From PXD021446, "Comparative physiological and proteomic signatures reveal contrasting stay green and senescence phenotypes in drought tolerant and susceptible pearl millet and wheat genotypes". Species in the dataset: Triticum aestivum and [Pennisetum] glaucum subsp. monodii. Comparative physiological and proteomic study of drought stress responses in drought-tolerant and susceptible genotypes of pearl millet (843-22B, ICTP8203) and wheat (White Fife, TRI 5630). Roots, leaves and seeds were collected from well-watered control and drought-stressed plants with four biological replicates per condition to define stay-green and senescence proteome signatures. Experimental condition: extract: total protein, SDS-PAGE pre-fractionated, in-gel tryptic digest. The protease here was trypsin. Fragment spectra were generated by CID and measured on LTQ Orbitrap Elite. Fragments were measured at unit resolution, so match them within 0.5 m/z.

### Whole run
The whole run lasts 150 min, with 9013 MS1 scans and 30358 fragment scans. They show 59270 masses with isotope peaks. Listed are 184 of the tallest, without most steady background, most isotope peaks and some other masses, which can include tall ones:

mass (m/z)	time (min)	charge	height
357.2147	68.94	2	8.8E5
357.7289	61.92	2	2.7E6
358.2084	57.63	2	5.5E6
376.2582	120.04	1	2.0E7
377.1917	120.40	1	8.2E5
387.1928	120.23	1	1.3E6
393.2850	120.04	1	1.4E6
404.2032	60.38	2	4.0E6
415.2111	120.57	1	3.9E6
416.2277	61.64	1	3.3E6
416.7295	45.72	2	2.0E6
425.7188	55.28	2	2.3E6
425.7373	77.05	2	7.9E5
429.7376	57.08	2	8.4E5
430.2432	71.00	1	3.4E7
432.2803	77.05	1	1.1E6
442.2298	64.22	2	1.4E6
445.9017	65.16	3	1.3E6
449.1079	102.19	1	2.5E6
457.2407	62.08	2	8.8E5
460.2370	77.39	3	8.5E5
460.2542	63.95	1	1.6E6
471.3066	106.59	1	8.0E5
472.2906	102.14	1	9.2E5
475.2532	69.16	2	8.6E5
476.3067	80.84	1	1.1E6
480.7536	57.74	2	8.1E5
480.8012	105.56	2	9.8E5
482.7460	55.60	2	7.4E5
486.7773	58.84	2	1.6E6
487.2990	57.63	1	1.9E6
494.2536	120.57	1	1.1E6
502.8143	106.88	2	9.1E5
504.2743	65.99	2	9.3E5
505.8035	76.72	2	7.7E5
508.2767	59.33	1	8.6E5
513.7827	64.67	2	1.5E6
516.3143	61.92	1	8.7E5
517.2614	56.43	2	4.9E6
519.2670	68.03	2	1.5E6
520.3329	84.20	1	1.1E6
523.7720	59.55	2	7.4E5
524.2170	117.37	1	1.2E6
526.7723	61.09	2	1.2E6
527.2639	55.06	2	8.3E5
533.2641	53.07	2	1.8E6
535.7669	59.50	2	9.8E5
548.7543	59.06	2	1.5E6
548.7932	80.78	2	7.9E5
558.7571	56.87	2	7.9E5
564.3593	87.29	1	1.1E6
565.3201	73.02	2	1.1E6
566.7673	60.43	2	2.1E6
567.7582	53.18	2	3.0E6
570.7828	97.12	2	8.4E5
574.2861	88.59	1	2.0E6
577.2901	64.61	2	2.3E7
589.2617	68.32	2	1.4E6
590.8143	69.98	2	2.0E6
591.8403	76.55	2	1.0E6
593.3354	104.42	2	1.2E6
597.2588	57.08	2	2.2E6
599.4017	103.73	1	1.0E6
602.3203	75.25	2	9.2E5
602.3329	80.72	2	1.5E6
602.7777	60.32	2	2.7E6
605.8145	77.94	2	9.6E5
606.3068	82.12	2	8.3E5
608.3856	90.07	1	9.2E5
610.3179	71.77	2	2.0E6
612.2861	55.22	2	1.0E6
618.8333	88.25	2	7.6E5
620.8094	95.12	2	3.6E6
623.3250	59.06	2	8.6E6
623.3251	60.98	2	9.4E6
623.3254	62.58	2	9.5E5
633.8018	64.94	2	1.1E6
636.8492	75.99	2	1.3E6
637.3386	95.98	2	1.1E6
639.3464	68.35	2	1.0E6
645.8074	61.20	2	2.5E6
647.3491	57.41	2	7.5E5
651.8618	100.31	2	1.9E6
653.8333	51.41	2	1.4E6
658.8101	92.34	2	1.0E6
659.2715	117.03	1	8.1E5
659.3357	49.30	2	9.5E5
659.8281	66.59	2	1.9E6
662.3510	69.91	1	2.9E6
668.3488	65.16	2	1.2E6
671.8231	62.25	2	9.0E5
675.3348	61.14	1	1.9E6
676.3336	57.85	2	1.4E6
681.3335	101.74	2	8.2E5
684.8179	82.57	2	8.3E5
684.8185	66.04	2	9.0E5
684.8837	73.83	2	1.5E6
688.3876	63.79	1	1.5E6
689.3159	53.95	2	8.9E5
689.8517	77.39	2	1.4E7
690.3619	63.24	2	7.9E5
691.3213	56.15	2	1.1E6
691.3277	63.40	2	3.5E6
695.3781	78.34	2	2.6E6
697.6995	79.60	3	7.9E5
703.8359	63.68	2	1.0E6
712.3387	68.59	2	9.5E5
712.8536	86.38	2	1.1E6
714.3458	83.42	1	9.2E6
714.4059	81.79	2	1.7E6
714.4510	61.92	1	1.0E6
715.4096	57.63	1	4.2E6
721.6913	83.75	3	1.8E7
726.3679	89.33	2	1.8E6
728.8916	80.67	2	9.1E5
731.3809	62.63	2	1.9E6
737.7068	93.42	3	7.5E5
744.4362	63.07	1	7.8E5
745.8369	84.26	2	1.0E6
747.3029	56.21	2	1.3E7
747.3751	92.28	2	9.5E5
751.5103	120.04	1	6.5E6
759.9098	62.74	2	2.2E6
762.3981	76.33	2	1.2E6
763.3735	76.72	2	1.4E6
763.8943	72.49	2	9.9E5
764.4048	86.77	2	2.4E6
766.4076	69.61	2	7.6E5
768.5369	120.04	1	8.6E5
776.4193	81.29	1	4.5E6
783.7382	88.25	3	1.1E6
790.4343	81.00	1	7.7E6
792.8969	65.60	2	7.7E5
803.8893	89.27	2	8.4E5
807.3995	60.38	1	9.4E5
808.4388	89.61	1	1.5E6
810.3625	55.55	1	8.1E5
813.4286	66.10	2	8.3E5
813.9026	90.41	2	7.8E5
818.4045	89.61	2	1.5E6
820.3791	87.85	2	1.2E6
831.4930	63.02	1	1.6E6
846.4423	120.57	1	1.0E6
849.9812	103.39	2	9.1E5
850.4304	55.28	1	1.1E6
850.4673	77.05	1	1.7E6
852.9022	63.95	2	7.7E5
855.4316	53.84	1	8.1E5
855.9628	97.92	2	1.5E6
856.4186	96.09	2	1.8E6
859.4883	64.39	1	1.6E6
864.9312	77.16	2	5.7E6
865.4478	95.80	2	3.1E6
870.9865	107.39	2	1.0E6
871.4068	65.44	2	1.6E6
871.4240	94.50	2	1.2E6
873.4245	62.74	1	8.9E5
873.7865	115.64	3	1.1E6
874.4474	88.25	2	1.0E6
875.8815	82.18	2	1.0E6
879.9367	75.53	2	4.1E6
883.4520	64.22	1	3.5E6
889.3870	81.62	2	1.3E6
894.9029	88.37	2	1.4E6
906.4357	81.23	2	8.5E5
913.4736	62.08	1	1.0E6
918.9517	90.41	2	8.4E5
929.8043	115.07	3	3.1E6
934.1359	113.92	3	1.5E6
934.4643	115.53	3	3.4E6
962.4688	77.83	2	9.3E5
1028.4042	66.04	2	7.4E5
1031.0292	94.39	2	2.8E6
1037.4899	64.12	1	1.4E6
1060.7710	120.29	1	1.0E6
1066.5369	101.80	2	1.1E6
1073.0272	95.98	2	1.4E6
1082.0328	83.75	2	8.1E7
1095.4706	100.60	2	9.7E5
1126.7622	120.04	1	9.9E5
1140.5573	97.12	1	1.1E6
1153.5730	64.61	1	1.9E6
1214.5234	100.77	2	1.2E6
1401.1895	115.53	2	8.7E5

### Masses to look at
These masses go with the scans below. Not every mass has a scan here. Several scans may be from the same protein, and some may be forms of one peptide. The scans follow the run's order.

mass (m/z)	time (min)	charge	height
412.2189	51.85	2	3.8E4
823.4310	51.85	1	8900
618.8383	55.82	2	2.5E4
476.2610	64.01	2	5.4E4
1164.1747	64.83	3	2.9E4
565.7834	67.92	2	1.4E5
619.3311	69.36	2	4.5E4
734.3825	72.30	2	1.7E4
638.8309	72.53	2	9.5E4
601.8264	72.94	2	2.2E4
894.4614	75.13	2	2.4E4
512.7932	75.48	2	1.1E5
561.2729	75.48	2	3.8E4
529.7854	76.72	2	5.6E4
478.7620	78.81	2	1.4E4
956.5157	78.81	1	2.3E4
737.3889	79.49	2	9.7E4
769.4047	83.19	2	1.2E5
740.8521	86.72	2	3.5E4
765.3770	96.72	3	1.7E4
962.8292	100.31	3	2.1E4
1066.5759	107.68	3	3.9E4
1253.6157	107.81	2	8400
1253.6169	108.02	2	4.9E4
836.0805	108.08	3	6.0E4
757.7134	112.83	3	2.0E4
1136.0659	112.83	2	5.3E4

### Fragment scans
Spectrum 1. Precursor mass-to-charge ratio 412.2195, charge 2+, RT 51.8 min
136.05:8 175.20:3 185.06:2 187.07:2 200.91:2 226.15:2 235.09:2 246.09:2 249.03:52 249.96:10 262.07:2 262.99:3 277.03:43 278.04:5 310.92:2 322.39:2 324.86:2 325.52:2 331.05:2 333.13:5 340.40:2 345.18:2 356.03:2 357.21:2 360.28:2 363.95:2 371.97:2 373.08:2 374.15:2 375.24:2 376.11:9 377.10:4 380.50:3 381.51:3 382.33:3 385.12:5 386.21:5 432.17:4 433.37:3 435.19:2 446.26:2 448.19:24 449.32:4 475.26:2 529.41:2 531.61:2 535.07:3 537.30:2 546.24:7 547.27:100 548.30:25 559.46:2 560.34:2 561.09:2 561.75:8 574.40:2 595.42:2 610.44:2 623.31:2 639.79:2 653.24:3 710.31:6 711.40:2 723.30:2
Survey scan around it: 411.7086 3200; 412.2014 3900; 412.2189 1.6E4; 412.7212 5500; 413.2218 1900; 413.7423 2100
Match: LYVDSAR
Match probability: 95%
From: alpha-L-fucosidase (LOC123054188, A0A3B6DL75, Triticum aestivum)
Marked peaks:
175.20 y1+ +R
333.13 y3+ +SA
448.19 y4+ +D
547.27 y5+ +V
710.31 y6+ +Y
277.03 b2+ +LY
376.11 b3+ +V
249.03 a2+
136.05 imm Y
449.32 y4+ 13C
548.30 y5+ 13C
711.40 y6+ 13C

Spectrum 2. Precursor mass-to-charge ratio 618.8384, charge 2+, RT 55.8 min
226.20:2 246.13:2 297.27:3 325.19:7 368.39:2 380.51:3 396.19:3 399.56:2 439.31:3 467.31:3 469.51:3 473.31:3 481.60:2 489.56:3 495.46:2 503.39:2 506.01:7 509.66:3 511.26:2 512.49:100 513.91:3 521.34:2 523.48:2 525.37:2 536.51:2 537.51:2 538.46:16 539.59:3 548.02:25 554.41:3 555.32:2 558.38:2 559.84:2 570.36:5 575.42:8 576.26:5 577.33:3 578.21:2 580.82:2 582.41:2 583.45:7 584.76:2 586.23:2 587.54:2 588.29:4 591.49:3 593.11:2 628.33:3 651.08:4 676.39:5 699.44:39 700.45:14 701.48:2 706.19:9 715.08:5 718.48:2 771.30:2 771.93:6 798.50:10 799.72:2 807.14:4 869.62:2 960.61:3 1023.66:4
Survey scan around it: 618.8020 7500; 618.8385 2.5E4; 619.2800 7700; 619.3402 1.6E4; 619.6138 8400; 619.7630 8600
Match: AAAPGAVPEGAAVR
Match probability: 99%
From: demethylphylloquinone reductase (CFC21_101734, A0A9R1N4D1, Triticum aestivum)
Marked peaks:
473.31 y5+
699.44 y7+ +PE
798.50 y8+ +V
1023.66 y11+ +PGA
512.49 y11++
548.02 y12++ +A
583.45 y13++ +A
439.31 b6+
538.46 b7+ +V
539.59 b7+ 13C
700.45 y7+ 13C

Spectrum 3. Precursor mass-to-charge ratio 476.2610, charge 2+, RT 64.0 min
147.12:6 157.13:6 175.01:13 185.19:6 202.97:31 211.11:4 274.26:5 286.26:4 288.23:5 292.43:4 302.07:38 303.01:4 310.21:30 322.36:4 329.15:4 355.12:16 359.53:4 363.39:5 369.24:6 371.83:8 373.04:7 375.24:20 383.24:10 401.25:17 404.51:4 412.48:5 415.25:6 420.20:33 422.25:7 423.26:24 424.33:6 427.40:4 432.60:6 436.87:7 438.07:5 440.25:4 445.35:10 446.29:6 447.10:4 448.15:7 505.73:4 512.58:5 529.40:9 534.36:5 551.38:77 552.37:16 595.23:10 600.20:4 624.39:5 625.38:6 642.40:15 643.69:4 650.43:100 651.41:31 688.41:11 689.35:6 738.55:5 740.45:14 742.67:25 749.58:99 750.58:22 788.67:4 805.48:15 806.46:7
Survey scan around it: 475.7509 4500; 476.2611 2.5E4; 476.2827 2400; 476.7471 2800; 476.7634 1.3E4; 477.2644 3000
Match: SDVVQLYK
Match probability: 99%
From: Glucan endo-1,3-beta-D-glucosidase (LOC123080844, A0A3B6H6V6, Triticum aestivum)
Marked peaks:
147.12 y1+ +K
310.21 y2+ +Y
423.26 y3+ +L
551.38 y4+ +Q
650.43 y5+ +V
749.58 y6+ +V
375.24 y6++
202.97 b2+ +SD
302.07 b3+ +V
401.25 b4+ +V
529.40 b5+ +Q
642.40 b6+ +L
805.48 b7+ +Y
534.36 y4-NH3+
185.19 b2-H2O+
383.24 b4-H2O+
624.39 b6-H2O+
625.38 b6-NH3+
175.01 a2+
274.26 a3+
424.33 y3+ 13C
552.37 y4+ 13C
651.41 y5+ 13C
750.58 y6+ 13C
806.46 b7+ 13C

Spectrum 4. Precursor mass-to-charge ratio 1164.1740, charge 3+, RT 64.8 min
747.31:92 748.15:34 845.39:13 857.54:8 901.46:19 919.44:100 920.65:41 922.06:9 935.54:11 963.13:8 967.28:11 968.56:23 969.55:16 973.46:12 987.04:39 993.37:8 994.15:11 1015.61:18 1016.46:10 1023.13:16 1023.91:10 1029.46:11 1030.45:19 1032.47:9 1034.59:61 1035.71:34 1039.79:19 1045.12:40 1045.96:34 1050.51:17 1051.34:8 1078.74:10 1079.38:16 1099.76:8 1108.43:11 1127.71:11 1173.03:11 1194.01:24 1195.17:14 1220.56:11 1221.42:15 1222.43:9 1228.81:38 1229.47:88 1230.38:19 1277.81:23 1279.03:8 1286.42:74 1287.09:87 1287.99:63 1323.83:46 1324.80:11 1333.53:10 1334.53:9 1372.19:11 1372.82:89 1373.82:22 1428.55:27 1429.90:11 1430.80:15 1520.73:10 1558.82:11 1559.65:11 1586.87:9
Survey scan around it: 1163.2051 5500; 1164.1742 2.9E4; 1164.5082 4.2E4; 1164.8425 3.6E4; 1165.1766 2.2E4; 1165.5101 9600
Match: [Acetyl]-AEDTETRPASAGAEEREEGEIADDGDGSSAAAAGR
Match probability: 90%
From: Eukaryotic translation initiation factor 4E-1 (eIF4E, P29557, Triticum aestivum)
Marked peaks:
747.31 y9+
919.44 y11+ +GD
1034.59 y12+ +D
1220.56 y14+ +AD
1333.53 y15+ +I
1323.83 y28++
1045.12 y32+++
845.39 b7+
1428.55 b14+
857.54 b16++ +ER
922.06 b17++ +E
1079.38 b20++ +EGE
1229.47 b23++ +IAD
1286.42 b24++ +D
1372.82 b26++ +GD
901.46 y11-H2O+
748.15 y9+ 13C
1035.71 y12+ 13C
1334.53 y15+ 13C

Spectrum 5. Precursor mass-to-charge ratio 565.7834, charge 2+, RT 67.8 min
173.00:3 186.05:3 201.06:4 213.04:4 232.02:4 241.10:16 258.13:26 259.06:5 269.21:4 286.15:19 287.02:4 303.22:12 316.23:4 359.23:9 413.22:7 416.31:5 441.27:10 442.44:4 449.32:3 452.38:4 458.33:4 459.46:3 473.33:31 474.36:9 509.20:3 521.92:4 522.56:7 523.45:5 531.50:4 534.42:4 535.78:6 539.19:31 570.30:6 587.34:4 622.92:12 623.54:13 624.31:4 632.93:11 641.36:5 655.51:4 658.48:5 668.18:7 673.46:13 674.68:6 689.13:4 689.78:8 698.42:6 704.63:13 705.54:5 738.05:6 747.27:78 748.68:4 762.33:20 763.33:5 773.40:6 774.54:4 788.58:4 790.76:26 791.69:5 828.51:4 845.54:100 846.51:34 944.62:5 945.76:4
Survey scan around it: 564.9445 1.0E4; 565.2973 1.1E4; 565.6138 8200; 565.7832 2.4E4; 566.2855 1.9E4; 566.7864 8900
Match: WVGDEAGIAGR
Match probability: 99%
From: alpha-L-fucosidase (LOC123054188, A0A3B6DL75, Triticum aestivum)
Marked peaks:
303.22 y3+ +AGR
416.31 y4+ +I
473.33 y5+ +G
673.46 y7+ +EA
845.54 y9+ +GD
286.15 b2+ +WV
458.33 b4+ +GD
587.34 b5+ +E
258.13 a2+
474.36 y5+ 13C
846.51 y9+ 13C

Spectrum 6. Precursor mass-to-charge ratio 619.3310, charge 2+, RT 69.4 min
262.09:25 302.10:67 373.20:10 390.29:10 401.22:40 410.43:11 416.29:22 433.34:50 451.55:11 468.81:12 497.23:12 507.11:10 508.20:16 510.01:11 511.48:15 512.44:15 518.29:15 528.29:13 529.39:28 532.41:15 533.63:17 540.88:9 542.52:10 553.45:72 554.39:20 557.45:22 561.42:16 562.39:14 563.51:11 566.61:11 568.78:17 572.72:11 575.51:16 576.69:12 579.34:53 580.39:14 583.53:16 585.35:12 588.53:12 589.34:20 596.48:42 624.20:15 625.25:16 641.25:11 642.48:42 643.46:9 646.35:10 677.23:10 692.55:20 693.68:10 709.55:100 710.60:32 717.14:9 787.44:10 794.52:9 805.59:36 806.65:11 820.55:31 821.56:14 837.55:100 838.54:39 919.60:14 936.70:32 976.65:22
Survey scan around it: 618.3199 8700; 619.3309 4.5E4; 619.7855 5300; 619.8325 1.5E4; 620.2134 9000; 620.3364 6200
Compared with scan 3, the neutral mass is about 286.14 Da heavier. Shared peaks include that scan's b3+, b4+, b5+, b6+ and b7+. Shifted by that mass: that scan's y1+ to 433.34 (y3+ here), y2+ to 596.48 (y4+ here), y3+ to 709.55 (y5+ here), y4+ to 837.55 (y6+ here), y5+ to 936.70 (y7+ here).
Match: SDVVQLYK[Carbamyl]SR
Match probability: 90%
From: Glucan endo-1,3-beta-D-glucosidase (LOC123080844, A0A3B6H6V6, Triticum aestivum)
Marked peaks:
433.34 y3+ +K[Carbamyl]SR
596.48 y4+ +Y
709.55 y5+ +L
837.55 y6+ +Q
936.70 y7+ +V
302.10 b3+ +SDV
401.22 b4+ +V
529.39 b5+ +Q
642.48 b6+ +L
805.59 b7+ +Y
976.65 b8+ +K[Carbamyl]
919.60 y7-NH3+
787.44 b7-H2O+
643.46 b6+ 13C
710.60 y5+ 13C
806.65 b7+ 13C
838.54 y6+ 13C

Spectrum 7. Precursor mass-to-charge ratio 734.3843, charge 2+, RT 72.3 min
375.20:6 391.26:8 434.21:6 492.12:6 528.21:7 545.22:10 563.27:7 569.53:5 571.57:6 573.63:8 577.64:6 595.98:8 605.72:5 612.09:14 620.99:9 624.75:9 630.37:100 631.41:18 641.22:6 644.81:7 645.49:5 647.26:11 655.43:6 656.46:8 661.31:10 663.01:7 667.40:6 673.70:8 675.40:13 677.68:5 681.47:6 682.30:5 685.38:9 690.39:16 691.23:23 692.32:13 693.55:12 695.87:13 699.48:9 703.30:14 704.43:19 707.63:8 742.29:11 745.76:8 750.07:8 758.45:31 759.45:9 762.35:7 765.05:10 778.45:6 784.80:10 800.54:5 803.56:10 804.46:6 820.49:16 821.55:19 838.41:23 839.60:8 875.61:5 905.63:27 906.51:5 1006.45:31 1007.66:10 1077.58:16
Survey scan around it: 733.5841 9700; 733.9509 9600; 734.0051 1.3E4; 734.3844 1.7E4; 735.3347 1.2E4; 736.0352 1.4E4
Match: LNYATFQPGTTVR
Match probability: 99%
From: a variant or close relative of Glucan endo-1,3-beta-D-glucosidase (LOC123080844, A0A3B6H6V6, Triticum aestivum)
Marked peaks:
375.20 y3+ +TVR
630.37 y6+ +PGT
758.45 y7+ +Q
905.63 y8+ +F
1006.45 y9+ +T
1077.58 y10+ +A
620.99 y11++ +Y
391.26 b3+ +LNY
563.27 b5+ +AT
838.41 b7+ +FQ
545.22 b5-H2O+
820.49 b7-H2O+
434.21 a4+
631.41 y6+ 13C
759.45 y7+ 13C
839.60 b7+ 13C
906.51 y8+ 13C

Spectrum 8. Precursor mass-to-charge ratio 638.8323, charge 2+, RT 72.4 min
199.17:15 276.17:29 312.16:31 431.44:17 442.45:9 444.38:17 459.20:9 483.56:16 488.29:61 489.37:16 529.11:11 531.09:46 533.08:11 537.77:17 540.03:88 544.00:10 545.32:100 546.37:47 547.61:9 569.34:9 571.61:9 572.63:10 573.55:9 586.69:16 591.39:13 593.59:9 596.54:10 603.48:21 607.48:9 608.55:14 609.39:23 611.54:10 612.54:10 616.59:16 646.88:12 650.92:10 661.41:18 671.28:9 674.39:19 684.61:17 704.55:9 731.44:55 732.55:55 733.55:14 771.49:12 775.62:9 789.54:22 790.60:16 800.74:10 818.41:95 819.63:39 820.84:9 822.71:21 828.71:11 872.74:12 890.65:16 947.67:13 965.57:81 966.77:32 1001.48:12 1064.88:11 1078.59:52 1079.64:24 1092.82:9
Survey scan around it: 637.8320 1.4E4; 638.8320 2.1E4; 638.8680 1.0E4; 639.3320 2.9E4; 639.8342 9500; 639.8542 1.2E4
Match: VVIFSDAGPDTR
Match probability: 99%
From: alpha-L-fucosidase (LOC123054188, A0A3B6DL75, Triticum aestivum)
Marked peaks:
276.17 y2+ +TR
488.29 y4+ +PD
545.32 y5+ +G
731.44 y7+ +DA
818.41 y8+ +S
965.57 y9+ +F
1078.59 y10+ +I
540.03 y10++
199.17 b2+ +VV
312.16 b3+ +I
459.20 b4+ +F
661.41 b6+ +SD
732.55 b7+ +A
789.54 b8+ +G
1001.48 b10+ +PD
771.49 b8-H2O+
431.44 a4+
489.37 y4+ 13C
733.55 b7+ 13C
1079.64 y10+ 13C

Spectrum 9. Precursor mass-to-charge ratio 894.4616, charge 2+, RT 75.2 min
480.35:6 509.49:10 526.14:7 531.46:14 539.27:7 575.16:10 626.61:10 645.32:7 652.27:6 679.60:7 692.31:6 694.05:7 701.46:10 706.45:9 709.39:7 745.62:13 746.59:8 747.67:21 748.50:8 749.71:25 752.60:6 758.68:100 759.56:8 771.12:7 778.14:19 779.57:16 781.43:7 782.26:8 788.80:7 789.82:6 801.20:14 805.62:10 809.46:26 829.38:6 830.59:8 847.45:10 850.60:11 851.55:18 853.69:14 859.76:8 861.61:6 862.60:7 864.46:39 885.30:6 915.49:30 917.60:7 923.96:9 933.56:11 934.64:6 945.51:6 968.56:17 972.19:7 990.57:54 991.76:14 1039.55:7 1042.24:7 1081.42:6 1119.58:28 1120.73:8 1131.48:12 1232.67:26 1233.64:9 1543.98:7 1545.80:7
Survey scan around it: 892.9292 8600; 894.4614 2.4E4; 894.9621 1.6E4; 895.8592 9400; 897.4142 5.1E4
Match: [Carbamyl]-AKEALLEGGESEATLAR
Match probability: 25%
Other contenders: AK[Carbamyl]EALLEGGESEATLAR 15%; something else 60%
Too few site-determining ions to place the modification firmly.
From: Glycosyltransferase (LOC123048971, A0A3B6D933, Triticum aestivum), if the peptide is right
Marked peaks, assuming the first:
531.46 y5+
747.67 y7+ +SE
933.56 y9+ +GE
990.57 y10+ +G
1119.58 y11+ +E
1232.67 y12+ +L
1545.80 y15+ +EAL
915.49 y9-H2O+
539.27 b5-NH3+
781.43 b7-NH3+
748.50 y7+ 13C
934.64 y9+ 13C
991.76 y10+ 13C
1120.73 y11+ 13C
1233.64 y12+ 13C

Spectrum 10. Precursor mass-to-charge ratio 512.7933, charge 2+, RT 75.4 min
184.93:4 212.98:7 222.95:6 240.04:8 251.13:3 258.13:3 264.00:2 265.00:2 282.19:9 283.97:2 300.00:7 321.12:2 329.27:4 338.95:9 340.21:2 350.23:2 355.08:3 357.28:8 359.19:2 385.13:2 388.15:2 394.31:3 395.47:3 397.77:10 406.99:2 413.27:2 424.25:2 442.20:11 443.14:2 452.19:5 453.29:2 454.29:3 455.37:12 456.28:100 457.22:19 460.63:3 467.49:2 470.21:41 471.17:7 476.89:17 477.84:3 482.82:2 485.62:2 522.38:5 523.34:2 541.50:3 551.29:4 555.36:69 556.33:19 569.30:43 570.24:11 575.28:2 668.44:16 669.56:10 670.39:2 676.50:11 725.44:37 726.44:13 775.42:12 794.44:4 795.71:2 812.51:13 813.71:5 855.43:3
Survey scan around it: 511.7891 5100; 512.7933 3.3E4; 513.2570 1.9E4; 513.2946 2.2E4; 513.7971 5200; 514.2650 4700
Match: DPSGLVPIAR
Match probability: 99%
From: a variant or close relative of Glucan endo-1,3-beta-D-glucosidase (LOC123080844, A0A3B6H6V6, Triticum aestivum)
Marked peaks:
359.19 y3+ +IAR
456.28 y4+ +P
555.36 y5+ +V
668.44 y6+ +L
725.44 y7+ +G
812.51 y8+ +S
455.37 y9++ +P
212.98 b2+ +DP
300.00 b3+ +S
357.28 b4+ +G
470.21 b5+ +L
569.30 b6+ +V
794.44 y8-H2O+
397.77 y8-H2O++
282.19 b3-H2O+
452.19 b5-H2O+
551.29 b6-H2O+
442.20 a5+
453.29 b5-H2O+ 13C
457.22 y4+ 13C
471.17 b5+ 13C
556.33 y5+ 13C
570.24 b6+ 13C
726.44 y7+ 13C

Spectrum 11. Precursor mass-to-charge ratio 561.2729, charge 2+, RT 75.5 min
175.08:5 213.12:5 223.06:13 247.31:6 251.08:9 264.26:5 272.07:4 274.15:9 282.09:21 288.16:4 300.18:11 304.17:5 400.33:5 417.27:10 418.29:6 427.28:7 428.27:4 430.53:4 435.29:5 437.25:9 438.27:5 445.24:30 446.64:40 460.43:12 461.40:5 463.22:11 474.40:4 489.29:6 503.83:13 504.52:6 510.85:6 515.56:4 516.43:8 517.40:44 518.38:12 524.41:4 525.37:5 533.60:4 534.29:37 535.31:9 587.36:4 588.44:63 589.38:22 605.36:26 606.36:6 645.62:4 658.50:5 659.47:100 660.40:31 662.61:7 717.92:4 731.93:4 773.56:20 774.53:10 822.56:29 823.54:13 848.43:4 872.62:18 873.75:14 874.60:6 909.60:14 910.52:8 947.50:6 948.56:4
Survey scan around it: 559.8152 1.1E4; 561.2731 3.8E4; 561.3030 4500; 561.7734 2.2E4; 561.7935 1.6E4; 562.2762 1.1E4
Match: DPSYAAGWVR
Match probability: 99%
From: Glucan endo-1,3-beta-D-glucosidase (LOC123080844, A0A3B6H6V6, Triticum aestivum)
Marked peaks:
175.08 y1+ +R
274.15 y2+ +V
460.43 y3+ +W
517.40 y4+ +G
588.44 y5+ +A
659.47 y6+ +A
822.56 y7+ +Y
909.60 y8+ +S
503.83 y9++ +P
213.12 b2+ +DP
300.18 b3+ +S
463.22 b4+ +Y
534.29 b5+ +A
605.36 b6+ +A
848.43 b8+ +GW
947.50 b9+ +V
445.24 b4-H2O+
587.36 b6-H2O+
435.29 a4+
461.40 y3+ 13C
518.38 y4+ 13C
535.31 b5+ 13C
589.38 y5+ 13C
606.36 b6+ 13C
660.40 y6+ 13C
823.54 y7+ 13C
910.52 y8+ 13C
948.56 b9+ 13C

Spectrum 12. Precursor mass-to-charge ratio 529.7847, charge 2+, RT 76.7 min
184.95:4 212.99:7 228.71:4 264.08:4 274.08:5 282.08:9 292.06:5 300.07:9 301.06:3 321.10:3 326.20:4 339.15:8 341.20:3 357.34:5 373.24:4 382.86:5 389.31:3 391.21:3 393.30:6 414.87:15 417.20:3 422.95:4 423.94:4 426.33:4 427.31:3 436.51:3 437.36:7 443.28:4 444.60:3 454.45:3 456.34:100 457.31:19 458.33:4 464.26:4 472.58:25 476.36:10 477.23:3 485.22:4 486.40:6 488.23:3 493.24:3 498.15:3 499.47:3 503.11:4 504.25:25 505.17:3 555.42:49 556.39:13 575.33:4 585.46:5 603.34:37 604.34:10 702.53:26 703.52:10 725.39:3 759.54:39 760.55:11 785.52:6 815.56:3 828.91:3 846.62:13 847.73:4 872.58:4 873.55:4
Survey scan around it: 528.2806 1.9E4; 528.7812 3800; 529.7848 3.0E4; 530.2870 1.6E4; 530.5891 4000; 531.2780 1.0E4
Match: DPSGFVPIAR
Match probability: 95%
From: Glucan endo-1,3-beta-D-glucosidase (LOC123080844, A0A3B6H6V6, Triticum aestivum)
Marked peaks:
456.34 y4+
555.42 y5+ +V
702.53 y6+ +F
759.54 y7+ +G
846.62 y8+ +S
472.58 y9++ +P
300.07 b3+ +DPS
357.34 b4+ +G
504.25 b5+ +F
603.34 b6+ +V
414.87 y8-H2O++
282.08 b3-H2O+
339.15 b4-H2O+
575.33 a6+
457.31 y4+ 13C
505.17 b5+ 13C
556.39 y5+ 13C
604.34 b6+ 13C
703.52 y6+ 13C
760.55 y7+ 13C
847.73 y8+ 13C

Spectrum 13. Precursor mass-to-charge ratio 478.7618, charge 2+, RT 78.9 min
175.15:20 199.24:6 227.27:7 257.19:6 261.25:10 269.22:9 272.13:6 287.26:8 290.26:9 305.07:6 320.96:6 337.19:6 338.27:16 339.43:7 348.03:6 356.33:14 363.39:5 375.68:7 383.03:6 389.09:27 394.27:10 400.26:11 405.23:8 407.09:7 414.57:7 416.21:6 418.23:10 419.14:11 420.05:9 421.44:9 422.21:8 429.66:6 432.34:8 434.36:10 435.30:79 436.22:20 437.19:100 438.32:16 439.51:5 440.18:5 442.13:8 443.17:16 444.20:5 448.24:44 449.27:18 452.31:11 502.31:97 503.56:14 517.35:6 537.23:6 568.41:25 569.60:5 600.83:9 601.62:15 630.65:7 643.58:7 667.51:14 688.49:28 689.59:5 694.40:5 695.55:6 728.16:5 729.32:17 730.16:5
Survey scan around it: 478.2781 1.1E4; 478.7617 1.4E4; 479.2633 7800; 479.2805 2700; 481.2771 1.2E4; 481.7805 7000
Match: [Carbamyl]-PQSVLVDR
Match probability: 90%
From: VHS domain-containing protein (LOC123164415, A0A3B6TLN2, Triticum aestivum)
Marked peaks:
175.15 y1+ +R
290.26 y2+ +D
389.09 y3+ +V
502.31 y4+ +L
601.62 y5+ +V
688.49 y6+ +S
269.22 b2+ +[Carbamyl]-PQ
356.33 b3+ +S
568.41 b5+ +VL
667.51 b6+ +V
272.13 y2-H2O+
338.27 b3-H2O+
437.19 b4-H2O+
569.60 b5+ 13C
689.59 y6+ 13C

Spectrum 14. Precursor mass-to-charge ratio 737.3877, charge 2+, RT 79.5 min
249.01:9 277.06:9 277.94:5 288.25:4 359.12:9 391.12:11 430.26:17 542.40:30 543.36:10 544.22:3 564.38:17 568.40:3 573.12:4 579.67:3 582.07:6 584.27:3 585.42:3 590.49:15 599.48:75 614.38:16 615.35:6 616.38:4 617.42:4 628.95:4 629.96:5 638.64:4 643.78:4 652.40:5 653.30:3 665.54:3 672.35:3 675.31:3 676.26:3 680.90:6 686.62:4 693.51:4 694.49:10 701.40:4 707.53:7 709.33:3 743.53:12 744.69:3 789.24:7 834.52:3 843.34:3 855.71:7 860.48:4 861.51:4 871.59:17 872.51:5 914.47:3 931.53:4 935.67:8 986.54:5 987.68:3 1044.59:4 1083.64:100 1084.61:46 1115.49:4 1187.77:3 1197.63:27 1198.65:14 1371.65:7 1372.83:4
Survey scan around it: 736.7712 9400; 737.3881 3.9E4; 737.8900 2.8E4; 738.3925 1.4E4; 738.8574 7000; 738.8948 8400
Match: IYNPDQEALAALR
Match probability: 99%
From: Glucan endo-1,3-beta-D-glucosidase (LOC123080844, A0A3B6H6V6, Triticum aestivum)
Marked peaks:
288.25 y2+ +LR
359.12 y3+ +A
430.26 y4+ +A
614.38 y6+ +AL
743.53 y7+ +E
871.59 y8+ +Q
986.54 y9+ +D
1083.64 y10+ +P
542.40 y10++
1197.63 y11+ +N
599.48 y11++
680.90 y12++ +Y
277.06 b2+ +IY
391.12 b3+ +N
860.48 b7+
931.53 b8+ +A
1044.59 b9+ +L
1115.49 b10+ +A
590.49 y11-H2O++
843.34 b7-NH3+
914.47 b8-NH3+
249.01 a2+
615.35 y6+ 13C
744.69 y7+ 13C
872.51 y8+ 13C
987.68 y9+ 13C
1084.61 y10+ 13C
1198.65 y11+ 13C

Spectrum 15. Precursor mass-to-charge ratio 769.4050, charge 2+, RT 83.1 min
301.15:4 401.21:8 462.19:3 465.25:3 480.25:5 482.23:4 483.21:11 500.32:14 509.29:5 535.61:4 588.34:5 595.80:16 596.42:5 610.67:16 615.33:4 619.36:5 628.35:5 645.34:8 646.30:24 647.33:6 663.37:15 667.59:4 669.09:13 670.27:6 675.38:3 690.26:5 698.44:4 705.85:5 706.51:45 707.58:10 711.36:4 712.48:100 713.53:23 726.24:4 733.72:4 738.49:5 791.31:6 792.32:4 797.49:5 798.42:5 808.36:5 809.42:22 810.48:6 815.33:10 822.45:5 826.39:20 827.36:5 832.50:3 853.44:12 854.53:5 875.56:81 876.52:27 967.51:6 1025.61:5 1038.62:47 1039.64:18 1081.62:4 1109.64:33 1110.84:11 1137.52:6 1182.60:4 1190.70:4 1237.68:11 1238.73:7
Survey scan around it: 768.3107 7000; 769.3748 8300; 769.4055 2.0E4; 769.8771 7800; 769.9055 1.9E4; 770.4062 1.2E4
Match: SNVQAYYPDVLIR
Match probability: 99%
From: Glucan endo-1,3-beta-D-glucosidase (LOC123080844, A0A3B6H6V6, Triticum aestivum)
Marked peaks:
615.33 y5+
712.48 y6+ +P
875.56 y7+ +Y
1038.62 y8+ +Y
1109.64 y9+ +A
1237.68 y10+ +Q
619.36 y10++
669.09 y11++ +V
301.15 b3+ +SNV
663.37 b6+ +QAY
826.39 b7+ +Y
1137.52 b10+ +PDV
482.23 b5-H2O+
483.21 b5-NH3+
645.34 b6-H2O+
646.30 b6-NH3+
808.36 b7-H2O+
809.42 b7-NH3+
798.42 a7+
500.32 b5+ or y4+
647.33 b6-NH3+ 13C
713.53 y6+ 13C
810.48 b7-NH3+ 13C
827.36 b7+ 13C
876.52 y7+ 13C
1039.64 y8+ 13C
1238.73 y10+ 13C

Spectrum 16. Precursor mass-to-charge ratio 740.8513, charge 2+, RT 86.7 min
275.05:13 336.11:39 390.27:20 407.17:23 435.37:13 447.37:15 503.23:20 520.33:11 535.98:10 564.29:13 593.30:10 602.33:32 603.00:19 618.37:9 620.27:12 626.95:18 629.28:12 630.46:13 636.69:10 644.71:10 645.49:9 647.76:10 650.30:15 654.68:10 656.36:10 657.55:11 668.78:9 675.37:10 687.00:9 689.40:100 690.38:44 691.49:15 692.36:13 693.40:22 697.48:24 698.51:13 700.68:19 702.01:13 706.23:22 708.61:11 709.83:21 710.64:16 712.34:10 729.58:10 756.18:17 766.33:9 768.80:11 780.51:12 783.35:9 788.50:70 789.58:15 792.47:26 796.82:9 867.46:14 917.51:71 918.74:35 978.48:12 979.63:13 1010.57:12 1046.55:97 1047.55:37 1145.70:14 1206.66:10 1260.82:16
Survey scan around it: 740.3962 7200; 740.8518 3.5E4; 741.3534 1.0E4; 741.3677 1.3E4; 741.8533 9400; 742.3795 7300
Match: YGDVEEVWLDGAK
Match probability: 99%
From: alpha-L-fucosidase (LOC123054188, A0A3B6DL75, Triticum aestivum)
Marked peaks:
390.27 y4+
503.23 y5+ +L
689.40 y6+ +W
788.50 y7+ +V
917.51 y8+ +E
1046.55 y9+ +E
1145.70 y10+ +V
336.11 b3+ +YGD
435.37 b4+ +V
564.29 b5+ +E
693.40 b6+ +E
792.47 b7+ +V
978.48 b8+ +W
1206.66 b10+ +LD
675.37 b6-H2O+
407.17 a4+
690.38 y6+ 13C
789.58 y7+ 13C
1047.55 y9+ 13C

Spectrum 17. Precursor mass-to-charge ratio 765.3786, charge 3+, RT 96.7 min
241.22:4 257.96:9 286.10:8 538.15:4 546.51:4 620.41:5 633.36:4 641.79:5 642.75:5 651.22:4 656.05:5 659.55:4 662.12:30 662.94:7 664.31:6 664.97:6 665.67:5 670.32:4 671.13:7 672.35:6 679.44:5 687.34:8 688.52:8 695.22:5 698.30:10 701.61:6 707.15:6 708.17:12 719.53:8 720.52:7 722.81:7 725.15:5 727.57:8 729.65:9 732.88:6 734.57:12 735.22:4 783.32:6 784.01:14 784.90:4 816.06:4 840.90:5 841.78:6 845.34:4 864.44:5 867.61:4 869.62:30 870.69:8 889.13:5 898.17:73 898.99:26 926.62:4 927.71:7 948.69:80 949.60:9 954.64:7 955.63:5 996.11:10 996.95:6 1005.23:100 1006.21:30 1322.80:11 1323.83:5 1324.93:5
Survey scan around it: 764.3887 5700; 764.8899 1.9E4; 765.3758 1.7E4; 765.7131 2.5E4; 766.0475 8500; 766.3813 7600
Match: WVLTGGDGADPWLLDHADLSR
Match probability: 99%
From: demethylphylloquinone reductase (CFC21_101734, A0A9R1N4D1, Triticum aestivum)
Marked peaks:
698.30 y6+
926.62 y8+ +LD
1322.80 y11+ +PWL
662.12 y11++
719.53 y12++ +D
783.32 y14++ +GA
840.90 y15++ +D
869.62 y16++ +G
898.17 y17++ +G
948.69 y18++ +T
1005.23 y19++ +L
286.10 b2+ +WV
729.65 b7+
867.61 b16++
996.11 y19-H2O++
1323.83 y11+ 13C

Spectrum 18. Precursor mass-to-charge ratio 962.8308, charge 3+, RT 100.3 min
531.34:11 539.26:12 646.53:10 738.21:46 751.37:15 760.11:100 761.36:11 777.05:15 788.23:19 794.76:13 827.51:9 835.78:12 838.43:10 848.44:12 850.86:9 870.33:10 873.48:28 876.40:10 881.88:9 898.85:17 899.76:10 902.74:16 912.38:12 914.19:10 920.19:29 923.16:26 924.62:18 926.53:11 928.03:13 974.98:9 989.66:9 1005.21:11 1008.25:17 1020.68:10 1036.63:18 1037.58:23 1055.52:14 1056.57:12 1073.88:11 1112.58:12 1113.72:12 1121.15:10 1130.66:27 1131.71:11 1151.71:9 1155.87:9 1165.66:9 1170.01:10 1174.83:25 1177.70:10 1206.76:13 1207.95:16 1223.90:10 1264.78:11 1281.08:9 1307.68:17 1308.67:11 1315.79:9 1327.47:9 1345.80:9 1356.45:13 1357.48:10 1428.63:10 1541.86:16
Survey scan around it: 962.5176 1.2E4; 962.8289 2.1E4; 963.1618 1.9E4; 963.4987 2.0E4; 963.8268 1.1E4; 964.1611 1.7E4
Match: VVQLVNTTSDEELLSQGLSLNDDLQR
Match probability: 99%
From: VHS domain-containing protein (LOC123164415, A0A3B6TLN2, Triticum aestivum)
Marked peaks:
531.34 y4+
646.53 y5+ +D
760.11 y6+ +N
873.48 y7+ +L
1130.66 y10+ +GLS
1345.80 y12+ +SQ
850.86 y15++ +ELL
1174.83 y21++
539.26 b5+
1315.79 b12+
1428.63 b13+ +L
1541.86 b14+ +L
1121.15 b21++
838.43 b8-NH3+
924.62 b9-H2O+
1131.71 y10+ 13C

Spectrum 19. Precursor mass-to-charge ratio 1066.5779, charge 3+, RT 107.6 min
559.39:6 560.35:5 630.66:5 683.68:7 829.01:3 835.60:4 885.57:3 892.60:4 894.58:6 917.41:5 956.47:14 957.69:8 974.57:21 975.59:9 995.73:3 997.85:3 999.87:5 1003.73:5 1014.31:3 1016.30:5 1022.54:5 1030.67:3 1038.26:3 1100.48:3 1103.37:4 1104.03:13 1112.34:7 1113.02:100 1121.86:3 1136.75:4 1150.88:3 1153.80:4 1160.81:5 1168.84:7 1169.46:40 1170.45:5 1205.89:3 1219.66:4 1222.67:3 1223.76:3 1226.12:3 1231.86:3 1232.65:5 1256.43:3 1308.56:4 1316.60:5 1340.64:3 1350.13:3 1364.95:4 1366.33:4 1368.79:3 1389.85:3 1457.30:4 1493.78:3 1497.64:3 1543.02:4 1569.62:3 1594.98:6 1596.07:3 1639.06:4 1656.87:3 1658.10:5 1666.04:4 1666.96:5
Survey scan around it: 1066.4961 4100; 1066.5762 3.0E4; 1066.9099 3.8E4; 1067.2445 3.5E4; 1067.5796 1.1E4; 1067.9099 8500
Match: YTPVDATLIPTGQLAPVAGTPYDLLAPTSVR
Match probability: 90%
From: Aldose 1-epimerase (CFC21_024007, A0A9R1JA11, Triticum aestivum)
Marked peaks:
559.39 y5+
1231.86 y11+
1389.85 y13+ +GT
1656.87 y16+ +PVA
829.01 y16++
1113.02 y22++
1169.46 y23++ +I
974.57 b9+
956.47 b9-H2O+
1104.03 y22-H2O++ or y22-NH3++
975.59 b9+ 13C

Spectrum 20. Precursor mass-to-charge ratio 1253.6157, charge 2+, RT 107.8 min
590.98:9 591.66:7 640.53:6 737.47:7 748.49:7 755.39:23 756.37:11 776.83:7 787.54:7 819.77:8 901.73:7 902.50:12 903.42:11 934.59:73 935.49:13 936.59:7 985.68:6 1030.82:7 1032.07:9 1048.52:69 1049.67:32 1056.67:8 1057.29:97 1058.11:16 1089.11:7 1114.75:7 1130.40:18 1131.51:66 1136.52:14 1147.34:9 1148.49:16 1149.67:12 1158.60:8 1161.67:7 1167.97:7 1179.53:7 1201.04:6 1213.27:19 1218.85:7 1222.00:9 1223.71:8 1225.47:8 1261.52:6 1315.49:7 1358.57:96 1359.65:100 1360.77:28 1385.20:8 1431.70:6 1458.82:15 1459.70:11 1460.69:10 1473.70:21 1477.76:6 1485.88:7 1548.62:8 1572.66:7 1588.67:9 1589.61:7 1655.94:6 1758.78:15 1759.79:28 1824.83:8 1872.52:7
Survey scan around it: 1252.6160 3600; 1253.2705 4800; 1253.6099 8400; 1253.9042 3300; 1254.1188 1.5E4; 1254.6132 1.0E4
Match: FVFPGSLGLDDPNVNPFVTDEAR
Match probability: 99%
From: demethylphylloquinone reductase (CFC21_101734, A0A9R1N4D1, Triticum aestivum)
Marked peaks:
590.98 y5+
934.59 y8+ +PFV
1048.52 y9+ +N
1147.34 y10+ +V
1261.52 y11+ +N
1358.57 y12+ +P
1473.70 y13+ +D
737.47 y13++
1588.67 y14+ +D
1758.78 y16+ +GL
1057.29 y20++
748.49 b7+
1148.49 b11+
1359.65 b13+ +PN
1458.82 b14+ +V
1572.66 b15+ +N
787.54 b8-H2O+
935.49 y8+ 13C
1049.67 y9+ 13C
1149.67 b11+ 13C
1360.77 b13+ 13C
1459.70 b14+ 13C
1589.61 y14+ 13C

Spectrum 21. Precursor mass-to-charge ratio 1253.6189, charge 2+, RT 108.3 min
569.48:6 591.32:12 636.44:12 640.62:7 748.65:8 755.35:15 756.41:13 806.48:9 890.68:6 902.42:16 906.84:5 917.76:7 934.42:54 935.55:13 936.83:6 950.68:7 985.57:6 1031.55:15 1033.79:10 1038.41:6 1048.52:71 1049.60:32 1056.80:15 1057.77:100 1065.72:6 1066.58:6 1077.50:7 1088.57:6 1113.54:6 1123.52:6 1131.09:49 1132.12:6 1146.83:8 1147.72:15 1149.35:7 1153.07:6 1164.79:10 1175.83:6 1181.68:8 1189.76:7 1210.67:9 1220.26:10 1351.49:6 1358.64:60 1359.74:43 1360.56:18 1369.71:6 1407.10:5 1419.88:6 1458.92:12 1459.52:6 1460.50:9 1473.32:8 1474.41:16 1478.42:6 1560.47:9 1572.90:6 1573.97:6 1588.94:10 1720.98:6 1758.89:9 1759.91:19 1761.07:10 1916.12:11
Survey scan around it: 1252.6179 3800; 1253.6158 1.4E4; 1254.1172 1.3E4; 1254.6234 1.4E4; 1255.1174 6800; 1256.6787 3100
Same precursor as scan 20. The peaks in common include that scan's b15+, y5+, y8+, y9+, y10+, y12+, y14+ and y16+.
Match: FVFPGSLGLDDPNVNPFVTDEAR
Match probability: 90%
From: demethylphylloquinone reductase (CFC21_101734, A0A9R1N4D1, Triticum aestivum)
Marked peaks:
591.32 y5+
934.42 y8+ +PFV
1048.52 y9+ +N
1147.72 y10+ +V
1358.64 y12+ +PN
1588.94 y14+ +DD
1758.89 y16+ +GL
936.83 y17++ +L
748.65 b7+
1033.79 b10+ +GLD
1458.92 b14+
1572.90 b15+ +N
1916.12 b18+ +PFV
1031.55 y9-NH3+
890.68 a9+
935.55 y8+ 13C
1049.60 y9+ 13C
1573.97 b15+ 13C

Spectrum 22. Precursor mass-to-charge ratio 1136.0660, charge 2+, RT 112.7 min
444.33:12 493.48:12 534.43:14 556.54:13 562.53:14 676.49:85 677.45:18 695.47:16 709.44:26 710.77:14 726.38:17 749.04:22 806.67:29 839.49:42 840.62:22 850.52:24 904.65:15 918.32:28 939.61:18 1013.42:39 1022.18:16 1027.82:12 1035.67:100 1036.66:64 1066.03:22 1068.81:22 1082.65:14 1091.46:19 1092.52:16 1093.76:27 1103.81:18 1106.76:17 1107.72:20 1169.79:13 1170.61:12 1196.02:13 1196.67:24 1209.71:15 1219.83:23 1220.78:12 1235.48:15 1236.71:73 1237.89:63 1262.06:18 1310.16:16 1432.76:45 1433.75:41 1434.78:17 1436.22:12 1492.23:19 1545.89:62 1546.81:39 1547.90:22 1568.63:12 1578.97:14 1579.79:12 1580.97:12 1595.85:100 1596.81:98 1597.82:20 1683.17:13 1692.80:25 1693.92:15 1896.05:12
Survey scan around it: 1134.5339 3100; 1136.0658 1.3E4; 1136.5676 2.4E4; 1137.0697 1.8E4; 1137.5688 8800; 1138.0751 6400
Match: no reliable match

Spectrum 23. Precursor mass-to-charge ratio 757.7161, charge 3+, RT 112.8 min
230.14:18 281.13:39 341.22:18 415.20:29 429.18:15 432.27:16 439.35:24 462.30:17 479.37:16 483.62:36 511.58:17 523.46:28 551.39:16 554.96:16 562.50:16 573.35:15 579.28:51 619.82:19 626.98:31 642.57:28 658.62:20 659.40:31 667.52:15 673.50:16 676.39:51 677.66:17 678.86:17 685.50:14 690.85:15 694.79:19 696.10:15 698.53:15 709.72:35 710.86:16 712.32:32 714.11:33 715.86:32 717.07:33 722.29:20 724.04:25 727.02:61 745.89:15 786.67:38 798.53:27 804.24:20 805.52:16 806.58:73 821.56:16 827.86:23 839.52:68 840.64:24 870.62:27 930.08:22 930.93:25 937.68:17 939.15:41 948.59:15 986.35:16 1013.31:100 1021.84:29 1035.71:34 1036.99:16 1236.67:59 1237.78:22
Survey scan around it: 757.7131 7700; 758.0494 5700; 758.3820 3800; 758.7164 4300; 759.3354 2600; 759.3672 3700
Match: NFGLFFPNK[Carbamyl]QPVYPTTFPN
Match probability: 80%
Other contenders: something else 20%
From: Glucan endo-1,3-beta-D-glucosidase (LOC123080844, A0A3B6H6V6, Triticum aestivum), if the peptide is right
Marked peaks:
230.14 y2+ +PN
676.39 y6+
839.52 y7+ +Y
1035.71 y9+ +PV
432.27 b4+
937.68 b8+
554.96 b9++ +K[Carbamyl]
1236.67 b10+ +Q
667.52 b11++ +P
717.07 b12++ +V
798.53 b13++ +Y
1021.84 b17++
415.20 b4-NH3+
805.52 b7-H2O+
939.15 b16-H2O++
579.28 y5+ or b5+
840.64 y7+ 13C
1237.78 b10+ 13C

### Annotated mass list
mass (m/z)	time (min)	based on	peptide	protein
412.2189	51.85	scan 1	LYVDSAR	alpha-L-fucosidase (A0A3B6DL75)
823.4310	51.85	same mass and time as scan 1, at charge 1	LYVDSAR	alpha-L-fucosidase (A0A3B6DL75)
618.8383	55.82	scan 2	AAAPGAVPEGAAVR	demethylphylloquinone reductase (A0A9R1N4D1)
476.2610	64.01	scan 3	SDVVQLYK	Glucan endo-1,3-beta-D-glucosidase (A0A3B6H6V6)
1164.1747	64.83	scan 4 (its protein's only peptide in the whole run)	[Acetyl]-AEDTETRPASAGAEEREEGEIADDGDGSSAAAAGR	eIF4E (rests on one peptide)
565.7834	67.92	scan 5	WVGDEAGIAGR	alpha-L-fucosidase (A0A3B6DL75)
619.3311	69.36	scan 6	SDVVQLYK[Carbamyl]SR	Glucan endo-1,3-beta-D-glucosidase (A0A3B6H6V6)
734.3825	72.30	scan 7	LNYATFQPGTTVR	a variant or close relative of Glucan endo-1,3-beta-D-glucosidase (A0A3B6H6V6)
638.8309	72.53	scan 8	VVIFSDAGPDTR	alpha-L-fucosidase (A0A3B6DL75)
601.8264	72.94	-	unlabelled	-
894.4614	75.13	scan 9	[Carbamyl]-AKEALLEGGESEATLAR (only a guess)	Glycosyltransferase (A0A3B6D933), if the peptide is right
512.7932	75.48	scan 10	DPSGLVPIAR	a variant or close relative of Glucan endo-1,3-beta-D-glucosidase (A0A3B6H6V6)
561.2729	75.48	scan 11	DPSYAAGWVR	Glucan endo-1,3-beta-D-glucosidase (A0A3B6H6V6)
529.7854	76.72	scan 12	DPSGFVPIAR	Glucan endo-1,3-beta-D-glucosidase (A0A3B6H6V6)
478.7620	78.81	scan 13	[Carbamyl]-PQSVLVDR	VHS domain-containing protein (A0A3B6TLN2)
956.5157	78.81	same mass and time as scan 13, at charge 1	[Carbamyl]-PQSVLVDR	VHS domain-containing protein (A0A3B6TLN2)
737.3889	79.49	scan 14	IYNPDQEALAALR	Glucan endo-1,3-beta-D-glucosidase (A0A3B6H6V6)
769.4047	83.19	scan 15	SNVQAYYPDVLIR	Glucan endo-1,3-beta-D-glucosidase (A0A3B6H6V6)
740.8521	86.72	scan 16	YGDVEEVWLDGAK	alpha-L-fucosidase (A0A3B6DL75)
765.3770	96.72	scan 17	WVLTGGDGADPWLLDHADLSR	demethylphylloquinone reductase (A0A9R1N4D1)
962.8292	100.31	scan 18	VVQLVNTTSDEELLSQGLSLNDDLQR	VHS domain-containing protein (A0A3B6TLN2)
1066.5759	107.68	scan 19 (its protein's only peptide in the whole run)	YTPVDATLIPTGQLAPVAGTPYDLLAPTSVR	Aldose 1-epimerase (A0A9R1JA11) (rests on one peptide)
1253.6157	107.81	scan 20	FVFPGSLGLDDPNVNPFVTDEAR	demethylphylloquinone reductase (A0A9R1N4D1)
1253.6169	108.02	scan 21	FVFPGSLGLDDPNVNPFVTDEAR	demethylphylloquinone reductase (A0A9R1N4D1)
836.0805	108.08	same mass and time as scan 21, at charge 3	FVFPGSLGLDDPNVNPFVTDEAR	demethylphylloquinone reductase (A0A9R1N4D1)
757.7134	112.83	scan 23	NFGLFFPNK[Carbamyl]QPVYPTTFPN (uncertain)	Glucan endo-1,3-beta-D-glucosidase (A0A3B6H6V6), if the peptide is right
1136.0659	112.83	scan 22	unlabelled	-

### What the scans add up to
- Scans 1, 5, 8 and 16: 4 peptides of alpha-L-fucosidase (LOC123054188, A0A3B6DL75, Triticum aestivum). These scans cover residues 183-195, 219-241 and 458-464 of its 515 residues.
- Scans 2, 17, 20 and 21: 3 peptides of demethylphylloquinone reductase (CFC21_101734, A0A9R1N4D1, Triticum aestivum). These scans cover residues 698-718, 738-751 and 786-808 of its 885 residues.
- Scans 3, 6, 7, 10, 11, 12, 14 and 15: 8 peptides of Glucan endo-1,3-beta-D-glucosidase (LOC123080844, A0A3B6H6V6, Triticum aestivum) or of its close relatives. Scan 23 may belong here too.
- Scans 13 and 18: 2 peptides of VHS domain-containing protein (LOC123164415, A0A3B6TLN2, Triticum aestivum). These scans cover residues 2-9 and 235-260 of its 683 residues.